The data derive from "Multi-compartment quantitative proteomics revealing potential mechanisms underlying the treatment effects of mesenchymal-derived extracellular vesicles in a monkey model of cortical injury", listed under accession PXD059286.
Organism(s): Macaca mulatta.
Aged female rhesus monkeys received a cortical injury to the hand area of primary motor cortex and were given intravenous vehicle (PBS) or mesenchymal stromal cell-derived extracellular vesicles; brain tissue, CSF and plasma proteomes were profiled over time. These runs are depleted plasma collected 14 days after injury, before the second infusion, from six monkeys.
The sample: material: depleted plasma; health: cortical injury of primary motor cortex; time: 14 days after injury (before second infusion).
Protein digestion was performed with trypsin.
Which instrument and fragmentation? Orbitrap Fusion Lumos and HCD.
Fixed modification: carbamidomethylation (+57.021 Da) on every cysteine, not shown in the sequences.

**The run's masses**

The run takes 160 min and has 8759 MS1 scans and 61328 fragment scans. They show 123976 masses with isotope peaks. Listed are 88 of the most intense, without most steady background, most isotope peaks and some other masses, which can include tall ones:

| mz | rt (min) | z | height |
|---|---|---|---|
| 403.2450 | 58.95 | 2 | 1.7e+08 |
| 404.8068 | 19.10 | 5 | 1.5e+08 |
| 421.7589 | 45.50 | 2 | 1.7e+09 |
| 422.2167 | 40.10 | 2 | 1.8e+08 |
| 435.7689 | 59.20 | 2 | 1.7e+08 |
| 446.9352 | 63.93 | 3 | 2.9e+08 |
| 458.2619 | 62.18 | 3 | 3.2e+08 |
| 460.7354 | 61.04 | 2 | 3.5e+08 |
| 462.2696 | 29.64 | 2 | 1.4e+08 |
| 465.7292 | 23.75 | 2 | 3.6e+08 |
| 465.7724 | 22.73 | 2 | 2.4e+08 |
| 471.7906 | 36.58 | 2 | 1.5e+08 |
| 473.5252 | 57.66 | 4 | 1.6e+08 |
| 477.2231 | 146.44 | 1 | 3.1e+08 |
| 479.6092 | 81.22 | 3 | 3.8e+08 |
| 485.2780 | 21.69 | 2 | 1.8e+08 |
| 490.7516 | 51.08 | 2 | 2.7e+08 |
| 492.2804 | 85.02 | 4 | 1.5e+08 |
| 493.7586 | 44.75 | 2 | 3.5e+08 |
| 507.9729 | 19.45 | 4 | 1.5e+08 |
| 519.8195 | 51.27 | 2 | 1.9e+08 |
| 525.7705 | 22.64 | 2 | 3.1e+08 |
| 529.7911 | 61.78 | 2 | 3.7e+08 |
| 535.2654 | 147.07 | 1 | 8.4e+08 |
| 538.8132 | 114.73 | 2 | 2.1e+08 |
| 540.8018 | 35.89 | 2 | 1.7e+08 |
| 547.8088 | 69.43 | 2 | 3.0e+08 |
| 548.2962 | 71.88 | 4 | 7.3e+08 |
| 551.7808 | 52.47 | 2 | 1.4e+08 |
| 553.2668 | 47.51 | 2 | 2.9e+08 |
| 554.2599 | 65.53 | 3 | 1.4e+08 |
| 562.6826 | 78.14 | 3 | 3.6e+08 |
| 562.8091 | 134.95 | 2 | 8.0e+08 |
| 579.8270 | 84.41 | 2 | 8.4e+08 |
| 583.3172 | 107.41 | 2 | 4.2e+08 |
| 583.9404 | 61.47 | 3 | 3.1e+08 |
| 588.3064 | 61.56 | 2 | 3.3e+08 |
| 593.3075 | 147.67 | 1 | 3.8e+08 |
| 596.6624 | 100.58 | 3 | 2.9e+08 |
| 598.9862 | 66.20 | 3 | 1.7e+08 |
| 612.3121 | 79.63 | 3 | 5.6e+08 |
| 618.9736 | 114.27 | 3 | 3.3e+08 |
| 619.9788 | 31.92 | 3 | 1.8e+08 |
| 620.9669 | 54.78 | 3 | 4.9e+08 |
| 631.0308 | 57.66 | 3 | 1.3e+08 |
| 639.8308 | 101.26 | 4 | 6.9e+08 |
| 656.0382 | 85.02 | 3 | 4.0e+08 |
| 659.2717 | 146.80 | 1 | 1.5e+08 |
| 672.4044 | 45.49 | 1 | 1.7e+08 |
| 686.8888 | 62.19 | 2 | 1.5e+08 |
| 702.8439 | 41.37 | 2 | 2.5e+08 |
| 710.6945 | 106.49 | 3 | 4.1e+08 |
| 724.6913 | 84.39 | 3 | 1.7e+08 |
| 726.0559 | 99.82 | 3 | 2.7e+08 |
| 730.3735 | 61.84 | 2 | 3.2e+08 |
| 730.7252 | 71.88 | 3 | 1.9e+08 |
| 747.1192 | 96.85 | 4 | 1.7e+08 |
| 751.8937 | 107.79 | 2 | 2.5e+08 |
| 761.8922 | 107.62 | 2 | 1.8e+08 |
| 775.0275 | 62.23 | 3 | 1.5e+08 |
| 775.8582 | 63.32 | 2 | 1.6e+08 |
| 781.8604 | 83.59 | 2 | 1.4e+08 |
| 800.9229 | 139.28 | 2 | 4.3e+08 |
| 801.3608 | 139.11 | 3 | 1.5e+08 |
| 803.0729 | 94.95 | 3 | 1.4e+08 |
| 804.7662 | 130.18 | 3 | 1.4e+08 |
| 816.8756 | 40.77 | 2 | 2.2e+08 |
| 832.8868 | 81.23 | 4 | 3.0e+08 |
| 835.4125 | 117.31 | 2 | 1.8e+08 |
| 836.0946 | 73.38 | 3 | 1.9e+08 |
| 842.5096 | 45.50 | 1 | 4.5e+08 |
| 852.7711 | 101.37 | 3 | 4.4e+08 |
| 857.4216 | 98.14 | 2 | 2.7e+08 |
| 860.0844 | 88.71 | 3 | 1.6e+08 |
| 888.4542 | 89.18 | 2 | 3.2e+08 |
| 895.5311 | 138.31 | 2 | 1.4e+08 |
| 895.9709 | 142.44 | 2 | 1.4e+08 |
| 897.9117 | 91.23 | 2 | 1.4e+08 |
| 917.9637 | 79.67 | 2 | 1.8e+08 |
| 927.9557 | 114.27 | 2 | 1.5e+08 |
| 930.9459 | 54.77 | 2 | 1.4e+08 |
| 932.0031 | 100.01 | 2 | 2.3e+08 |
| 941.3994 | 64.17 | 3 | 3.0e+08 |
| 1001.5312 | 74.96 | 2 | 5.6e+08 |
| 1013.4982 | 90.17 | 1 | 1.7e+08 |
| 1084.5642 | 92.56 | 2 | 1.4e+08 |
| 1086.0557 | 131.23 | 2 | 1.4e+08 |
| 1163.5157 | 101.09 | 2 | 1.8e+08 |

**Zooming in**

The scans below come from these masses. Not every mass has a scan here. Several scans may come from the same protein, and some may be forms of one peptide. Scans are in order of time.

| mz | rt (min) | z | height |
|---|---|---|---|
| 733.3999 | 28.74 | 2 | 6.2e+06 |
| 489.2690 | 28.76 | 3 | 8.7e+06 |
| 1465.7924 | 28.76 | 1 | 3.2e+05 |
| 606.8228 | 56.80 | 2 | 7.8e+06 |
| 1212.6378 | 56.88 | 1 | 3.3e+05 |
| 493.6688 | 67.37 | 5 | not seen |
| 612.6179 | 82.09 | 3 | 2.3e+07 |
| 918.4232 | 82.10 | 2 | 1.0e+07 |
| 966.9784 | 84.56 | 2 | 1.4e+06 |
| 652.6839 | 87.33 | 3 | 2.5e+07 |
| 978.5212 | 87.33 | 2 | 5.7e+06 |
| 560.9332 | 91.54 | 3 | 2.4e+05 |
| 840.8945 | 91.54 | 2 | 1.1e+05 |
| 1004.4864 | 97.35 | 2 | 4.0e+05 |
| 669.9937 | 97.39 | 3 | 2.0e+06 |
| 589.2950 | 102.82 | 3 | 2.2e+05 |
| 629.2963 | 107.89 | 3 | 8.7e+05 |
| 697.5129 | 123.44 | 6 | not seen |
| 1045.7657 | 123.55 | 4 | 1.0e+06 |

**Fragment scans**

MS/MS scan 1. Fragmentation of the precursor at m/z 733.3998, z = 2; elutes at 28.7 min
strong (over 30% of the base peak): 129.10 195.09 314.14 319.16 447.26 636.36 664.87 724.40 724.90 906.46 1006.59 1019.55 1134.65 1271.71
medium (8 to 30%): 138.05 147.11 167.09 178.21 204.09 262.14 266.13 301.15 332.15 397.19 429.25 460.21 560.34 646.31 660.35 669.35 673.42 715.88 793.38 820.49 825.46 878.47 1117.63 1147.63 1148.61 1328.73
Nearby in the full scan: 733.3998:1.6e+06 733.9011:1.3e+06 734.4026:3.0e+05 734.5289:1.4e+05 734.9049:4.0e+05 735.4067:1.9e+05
Sequence: HGHQSVFLIKGDK (firm, 99%)
Source protein: Hemopexin (EGK_06541, G7NE15)
Peak labels:
  147.11 y1
  262.14 y2
  319.16 y3
  447.26 y4
  560.34 y5
  673.42 y6
  820.49 y7
  1006.59 y9
  1134.65 y10
  1271.71 y11
  636.36 y11 2+
  1328.73 y12
  664.87 y12 2+
  195.09 b2
  332.15 b3
  460.21 b4
  646.31 b6
  793.38 b7
  397.19 b7 2+
  906.46 b8
  1019.55 b9
  660.35 b12 2+
  129.10 y1-H2O
  301.15 y3-H2O
  429.25 y4-H2O
  1117.63 y10-NH3
  314.14 b3-H2O
  167.09 a2
  878.47 a8
  724.40 prec-H2O 2+
  266.13 int. HQ
  724.90 prec-H2O 2+ isotope

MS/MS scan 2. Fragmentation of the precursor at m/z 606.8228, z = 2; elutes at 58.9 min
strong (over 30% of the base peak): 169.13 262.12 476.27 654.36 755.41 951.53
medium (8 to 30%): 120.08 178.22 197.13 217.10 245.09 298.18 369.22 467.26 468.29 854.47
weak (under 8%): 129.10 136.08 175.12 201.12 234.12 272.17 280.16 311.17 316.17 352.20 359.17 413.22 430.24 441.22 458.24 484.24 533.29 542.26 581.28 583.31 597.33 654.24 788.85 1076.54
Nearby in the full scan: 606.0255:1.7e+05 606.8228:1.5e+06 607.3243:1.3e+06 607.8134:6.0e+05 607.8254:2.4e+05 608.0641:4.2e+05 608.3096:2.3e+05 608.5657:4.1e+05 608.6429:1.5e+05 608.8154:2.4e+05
Sequence: FNPVTGEVPPR (firm, 99%)
Source protein: Hemopexin (EGK_06541, G7NE15)
Peak labels:
  175.12 y1
  272.17 y2
  369.22 y3
  468.29 y4
  597.33 y5
  654.36 y6
  755.41 y7
  854.47 y8
  951.53 y9
  476.27 y9 2+
  533.29 y10 2+
  262.12 b2
  359.17 b3
  458.24 b4
  352.20 y3-NH3
  467.26 y9-H2O 2+
  245.09 b2-NH3
  441.22 b4-NH3
  542.26 b5-NH3
  234.12 a2
  430.24 a4
  169.13 int. PV-CO
  197.13 int. PV
  201.12 int. VT
  280.16 int. PVT-H2O
  298.18 int. PVT
  311.17 int. NPV
  484.24 int. PVTGE
  583.31 int. PVTGEV
  120.08 immonium F

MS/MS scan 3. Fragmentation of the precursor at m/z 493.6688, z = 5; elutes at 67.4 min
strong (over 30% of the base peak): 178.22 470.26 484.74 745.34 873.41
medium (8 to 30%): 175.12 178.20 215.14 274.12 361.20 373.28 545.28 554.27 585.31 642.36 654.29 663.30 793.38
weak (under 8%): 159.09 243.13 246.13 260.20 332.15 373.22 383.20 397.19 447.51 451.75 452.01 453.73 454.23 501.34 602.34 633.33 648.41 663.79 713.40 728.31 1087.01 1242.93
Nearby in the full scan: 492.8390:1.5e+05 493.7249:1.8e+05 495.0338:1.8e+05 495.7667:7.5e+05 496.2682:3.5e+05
Relative to scan 1, this peptide measures about 998.52 Da heavier. Recurring here: scan 1's b3, b7 and b7 2+.
Sequence: HGHQSVFLIKGDKVWVYPPEK (good, 90%)
Source protein: Hemopexin (EGK_06541, G7NE15)
Peak labels:
  470.26 y4
  633.33 y5
  332.15 b3
  274.12 b5 2+
  793.38 b7
  397.19 b7 2+
  453.73 b8 2+
  159.09 immonium W
  454.23 b8 2+ isotope

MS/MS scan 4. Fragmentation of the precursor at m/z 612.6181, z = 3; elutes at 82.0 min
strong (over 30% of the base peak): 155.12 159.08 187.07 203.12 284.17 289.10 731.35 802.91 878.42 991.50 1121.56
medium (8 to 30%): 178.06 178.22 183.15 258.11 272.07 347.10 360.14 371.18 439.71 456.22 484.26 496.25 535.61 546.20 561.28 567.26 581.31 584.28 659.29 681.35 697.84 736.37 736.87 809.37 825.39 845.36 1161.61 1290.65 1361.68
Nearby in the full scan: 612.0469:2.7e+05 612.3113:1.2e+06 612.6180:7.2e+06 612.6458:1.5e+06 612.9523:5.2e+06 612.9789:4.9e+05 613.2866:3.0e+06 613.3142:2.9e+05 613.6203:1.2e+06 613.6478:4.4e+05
Sequence: GECQAEGILFFQGDHK (firm, 99%)
Source protein: Hemopexin (EGK_06541, G7NE15)
Peak labels:
  284.17 y2
  456.22 y4
  584.28 y5
  731.35 y6
  878.42 y7
  439.71 y7 2+
  991.50 y8
  496.25 y8 2+
  1161.61 y10
  581.31 y10 2+
  1290.65 y11
  1361.68 y12
  681.35 y12 2+
  825.39 y14 2+
  187.07 b2
  347.10 b3
  546.20 b5
  845.36 b8
  567.26 y5-NH3
  736.37 y13-H2O 2+
  736.87 y13-NH3 2+
  159.08 a2
  258.11 int. AEG
  289.10 int. CQ
  360.14 int. CQA

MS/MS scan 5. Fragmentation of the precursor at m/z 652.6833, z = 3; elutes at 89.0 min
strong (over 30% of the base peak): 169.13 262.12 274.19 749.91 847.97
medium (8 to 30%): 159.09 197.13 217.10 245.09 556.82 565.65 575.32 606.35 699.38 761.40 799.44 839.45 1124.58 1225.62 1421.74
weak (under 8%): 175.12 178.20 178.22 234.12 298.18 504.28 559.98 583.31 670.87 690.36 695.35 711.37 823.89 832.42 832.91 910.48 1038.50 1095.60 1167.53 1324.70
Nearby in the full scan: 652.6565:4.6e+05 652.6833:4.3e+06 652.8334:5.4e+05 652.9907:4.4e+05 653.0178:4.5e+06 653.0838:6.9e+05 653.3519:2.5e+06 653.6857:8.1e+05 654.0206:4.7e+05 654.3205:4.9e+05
Compared with scan 2, this peptide measures about 743.40 Da heavier. Shared peaks include that scan's b2 and y1. Shifted by that mass, divided by the ion's charge: that scan's y9 2+ to 847.97 (y15 2+ here).
Sequence: FNPVTGEVPPRYPLDVR (firm, 99%)
Source protein: Hemopexin (EGK_06541, G7NE15)
Peak labels:
  175.12 y1
  274.19 y2
  556.82 y9 2+
  606.35 y10 2+
  670.87 y11 2+
  699.38 y12 2+
  749.91 y13 2+
  799.44 y14 2+
  847.97 y15 2+
  565.65 y15 3+
  262.12 b2
  1095.60 y9-NH3
  839.45 y15-NH3 2+
  245.09 b2-NH3
  234.12 a2
  169.13 int. PV-CO
  197.13 int. PV
  298.18 int. PVT

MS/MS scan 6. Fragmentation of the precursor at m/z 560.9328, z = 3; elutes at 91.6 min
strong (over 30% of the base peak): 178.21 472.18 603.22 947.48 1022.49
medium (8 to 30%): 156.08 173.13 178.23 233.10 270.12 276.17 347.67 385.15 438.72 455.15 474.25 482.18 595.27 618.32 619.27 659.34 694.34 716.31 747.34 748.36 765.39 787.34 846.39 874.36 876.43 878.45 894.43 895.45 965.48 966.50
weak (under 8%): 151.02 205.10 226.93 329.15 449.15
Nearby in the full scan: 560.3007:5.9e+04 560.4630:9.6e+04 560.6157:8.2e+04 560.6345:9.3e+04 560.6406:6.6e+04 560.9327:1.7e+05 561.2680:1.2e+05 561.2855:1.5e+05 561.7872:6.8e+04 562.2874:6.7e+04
Sequence: CSPHLVLSALMSDNH (firm, 99%)
Source protein: Hemopexin (EGK_06541, G7NE15)
Peak labels:
  156.08 y1
  270.12 y2
  385.15 y3
  472.18 y4
  603.22 y5
  716.31 y6
  787.34 y7
  874.36 y8
  482.18 b4
  595.27 b5
  694.34 b6
  347.67 b6 2+
  965.48 b9
  455.15 y4-NH3
  876.43 b8-H2O
  438.72 b8-H2O 2+
  947.48 b9-H2O
  474.25 b9-H2O 2+

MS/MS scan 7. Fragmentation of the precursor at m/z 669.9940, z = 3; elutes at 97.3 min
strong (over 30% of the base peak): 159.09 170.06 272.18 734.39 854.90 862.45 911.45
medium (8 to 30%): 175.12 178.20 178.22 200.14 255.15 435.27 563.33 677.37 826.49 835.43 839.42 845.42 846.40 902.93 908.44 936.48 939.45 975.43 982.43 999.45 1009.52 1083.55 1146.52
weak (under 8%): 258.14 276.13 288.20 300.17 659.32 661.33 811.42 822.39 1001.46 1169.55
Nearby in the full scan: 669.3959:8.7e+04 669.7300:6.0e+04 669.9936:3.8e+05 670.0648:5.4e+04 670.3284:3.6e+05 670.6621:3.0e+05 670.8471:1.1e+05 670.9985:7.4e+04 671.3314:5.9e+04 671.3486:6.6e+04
Sequence: WLGRYYCFQGNQFLR (firm, 99%)
Source protein: Hemopexin (EGK_06541, G7NE15)
Peak labels:
  175.12 y1
  288.20 y2
  435.27 y3
  563.33 y4
  677.37 y5
  734.39 y6
  862.45 y7
  1009.52 y8
  1169.55 y9
  854.90 y13 2+
  911.45 y14 2+
  300.17 b2
  839.42 b6
  999.45 b7
  1146.52 b8
  845.42 y7-NH3
  902.93 y14-NH3 2+
  659.32 b5-NH3
  822.39 b6-NH3
  982.43 b7-NH3
  272.18 a2
  811.42 a6
  276.13 int. FQ
  159.09 immonium W

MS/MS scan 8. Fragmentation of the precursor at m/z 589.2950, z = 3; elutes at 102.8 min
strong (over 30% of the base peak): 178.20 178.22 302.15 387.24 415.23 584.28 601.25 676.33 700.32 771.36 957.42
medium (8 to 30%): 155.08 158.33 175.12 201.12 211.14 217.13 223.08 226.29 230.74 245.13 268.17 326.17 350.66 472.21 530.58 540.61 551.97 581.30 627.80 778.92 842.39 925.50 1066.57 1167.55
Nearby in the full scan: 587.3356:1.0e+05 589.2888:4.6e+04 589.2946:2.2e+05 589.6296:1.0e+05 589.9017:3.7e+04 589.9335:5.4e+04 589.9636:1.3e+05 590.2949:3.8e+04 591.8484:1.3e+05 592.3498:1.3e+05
Sequence: FPGIPSPLDAAVECHR (firm, 99%)
Source protein: Hemopexin (EGK_06541, G7NE15)
Peak labels:
  175.12 y1
  472.21 y3
  601.25 y4
  700.32 y5
  350.66 y5 2+
  771.36 y6
  842.39 y7
  957.42 y8
  1167.55 y10
  584.28 y10 2+
  627.80 y11 2+
  676.33 y12 2+
  245.13 b2
  302.15 b3
  415.23 b4
  581.30 b6-H2O
  217.13 a2
  387.24 a4
  155.08 int. PG
  211.14 int. IP
  268.17 int. PGI
  326.17 int. PLD

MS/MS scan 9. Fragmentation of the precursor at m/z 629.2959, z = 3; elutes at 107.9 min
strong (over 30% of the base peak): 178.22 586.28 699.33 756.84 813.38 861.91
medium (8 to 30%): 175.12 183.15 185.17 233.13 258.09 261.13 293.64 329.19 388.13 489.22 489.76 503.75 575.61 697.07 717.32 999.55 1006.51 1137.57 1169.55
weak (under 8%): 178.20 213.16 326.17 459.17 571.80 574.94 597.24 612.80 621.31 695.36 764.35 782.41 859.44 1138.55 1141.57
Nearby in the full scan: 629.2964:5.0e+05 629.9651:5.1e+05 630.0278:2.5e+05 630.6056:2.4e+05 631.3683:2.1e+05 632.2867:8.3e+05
Sequence: YPLDVRDYFMPCPGR (good, 95%) / YPLDVRDFYMPCPGR (speculative, 5%)
Source protein: Hemopexin (EGK_06541, G7NE15)
Peak labels for the leading candidate:
  175.12 y1
  329.19 y3
  489.22 y4
  586.28 y5
  293.64 y5 2+
  717.32 y6
  756.84 y12 2+
  813.38 y13 2+
  861.91 y14 2+
  574.94 y14 3+
  261.13 b2
  859.44 b7
  1169.55 b9
  699.33 b11 2+
  233.13 a2
  1141.57 a9
  258.09 int. PC
  326.17 int. PLD

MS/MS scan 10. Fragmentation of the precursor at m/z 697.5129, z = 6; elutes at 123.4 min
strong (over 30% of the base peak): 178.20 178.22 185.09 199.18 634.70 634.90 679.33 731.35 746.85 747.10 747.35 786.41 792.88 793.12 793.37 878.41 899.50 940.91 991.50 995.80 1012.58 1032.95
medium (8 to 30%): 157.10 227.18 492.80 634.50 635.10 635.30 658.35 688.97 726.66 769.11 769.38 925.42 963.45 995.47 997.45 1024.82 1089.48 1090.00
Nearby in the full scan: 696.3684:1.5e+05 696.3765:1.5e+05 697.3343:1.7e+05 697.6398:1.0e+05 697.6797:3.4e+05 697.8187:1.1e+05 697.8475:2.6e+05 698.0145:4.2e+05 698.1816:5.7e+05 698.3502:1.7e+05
Against scan 4, the neutral mass is about 2344.20 Da heavier. The peaks in common include that scan's y6, y7 and y8.
Sequence: LLQDKFPGIPSPLDAAVECHRGECQAEGILFFQGDHK (tentative, 60%)
Source protein: Hemopexin (EGK_06541, G7NE15), if the peptide is right
Peak labels:
  731.35 y6
  878.41 y7
  991.50 y8
  925.42 y24 3+
  995.47 y26 3+
  227.18 b2
  899.50 b8
  1012.58 b9
  199.18 a2
  995.80 y26 3+ isotope

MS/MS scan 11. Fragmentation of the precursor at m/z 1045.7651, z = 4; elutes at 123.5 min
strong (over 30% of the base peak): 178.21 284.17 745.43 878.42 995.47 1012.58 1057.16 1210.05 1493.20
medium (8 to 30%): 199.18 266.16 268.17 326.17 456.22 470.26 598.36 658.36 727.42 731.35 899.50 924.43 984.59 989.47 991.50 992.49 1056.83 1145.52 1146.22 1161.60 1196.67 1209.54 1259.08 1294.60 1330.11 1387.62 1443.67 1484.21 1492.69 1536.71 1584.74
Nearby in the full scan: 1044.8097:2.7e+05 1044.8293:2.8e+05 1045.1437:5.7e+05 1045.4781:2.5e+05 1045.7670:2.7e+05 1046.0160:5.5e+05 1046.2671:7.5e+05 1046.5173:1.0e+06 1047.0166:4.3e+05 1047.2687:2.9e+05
Relative to scan 4, the neutral mass is about 2344.20 Da heavier. The peaks in common include that scan's y2, y4, y6, y7, y8 and y10.
Sequence: LLQDKFPGIPSPLDAAVECHRGECQAEGILFFQGDHK (good, 90%)
Source protein: Hemopexin (EGK_06541, G7NE15)
Peak labels:
  284.17 y2
  456.22 y4
  731.35 y6
  878.42 y7
  991.50 y8
  1161.60 y10
  1209.54 y20 2+
  1259.08 y21 2+
  1294.60 y22 2+
  1330.11 y23 2+
  1387.62 y24 2+
  1492.69 y26 2+
  995.47 y26 3+
  1584.74 y28 2+
  1056.83 y28 3+
  470.26 b4
  598.36 b5
  745.43 b6
  899.50 b8
  1012.58 b9
  1196.67 b11
  266.16 y2-H2O
  727.42 b6-H2O
  199.18 a2
  984.59 a9
  268.17 int. PGI
  326.17 int. PLD
  1057.16 y28 3+ isotope
  1210.05 y20 2+ isotope
  1493.20 y26 2+ isotope

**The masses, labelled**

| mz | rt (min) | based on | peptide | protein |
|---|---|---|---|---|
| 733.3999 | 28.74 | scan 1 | HGHQSVFLIKGDK | Hemopexin (G7NE15) |
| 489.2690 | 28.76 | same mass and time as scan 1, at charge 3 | HGHQSVFLIKGDK | Hemopexin (G7NE15) |
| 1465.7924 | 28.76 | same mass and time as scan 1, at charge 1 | HGHQSVFLIKGDK | Hemopexin (G7NE15) |
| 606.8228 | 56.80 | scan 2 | FNPVTGEVPPR | Hemopexin (G7NE15) |
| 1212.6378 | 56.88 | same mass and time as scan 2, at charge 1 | FNPVTGEVPPR | Hemopexin (G7NE15) |
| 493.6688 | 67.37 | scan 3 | HGHQSVFLIKGDKVWVYPPEK | Hemopexin (G7NE15) |
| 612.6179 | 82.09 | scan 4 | GECQAEGILFFQGDHK | Hemopexin (G7NE15) |
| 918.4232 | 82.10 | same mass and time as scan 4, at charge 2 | GECQAEGILFFQGDHK | Hemopexin (G7NE15) |
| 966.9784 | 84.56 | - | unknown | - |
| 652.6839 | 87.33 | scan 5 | FNPVTGEVPPRYPLDVR | Hemopexin (G7NE15) |
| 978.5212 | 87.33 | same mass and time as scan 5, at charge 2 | FNPVTGEVPPRYPLDVR | Hemopexin (G7NE15) |
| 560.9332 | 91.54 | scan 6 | CSPHLVLSALMSDNH | Hemopexin (G7NE15) |
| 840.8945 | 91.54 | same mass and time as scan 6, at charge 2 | CSPHLVLSALMSDNH | Hemopexin (G7NE15) |
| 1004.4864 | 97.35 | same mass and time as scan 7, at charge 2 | WLGRYYCFQGNQFLR | Hemopexin (G7NE15) |
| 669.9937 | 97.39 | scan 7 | WLGRYYCFQGNQFLR | Hemopexin (G7NE15) |
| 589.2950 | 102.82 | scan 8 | FPGIPSPLDAAVECHR | Hemopexin (G7NE15) |
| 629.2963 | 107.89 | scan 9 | YPLDVRDYFMPCPGR | Hemopexin (G7NE15) |
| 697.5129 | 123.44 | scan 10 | LLQDKFPGIPSPLDAAVECHRGECQAEGILFFQGDHK (uncertain) | Hemopexin (G7NE15), if the peptide is right |
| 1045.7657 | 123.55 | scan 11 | LLQDKFPGIPSPLDAAVECHRGECQAEGILFFQGDHK | Hemopexin (G7NE15) |

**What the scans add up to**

- Scans 1, 2, 3, 4, 5, 6, 7, 8, 9 and 11: 10 peptides of Hemopexin (EGK_06541, G7NE15). These scans cover residues 103-123, 131-167, 194-234 and 257-271 of its 462 residues. Scan 10 may belong here too.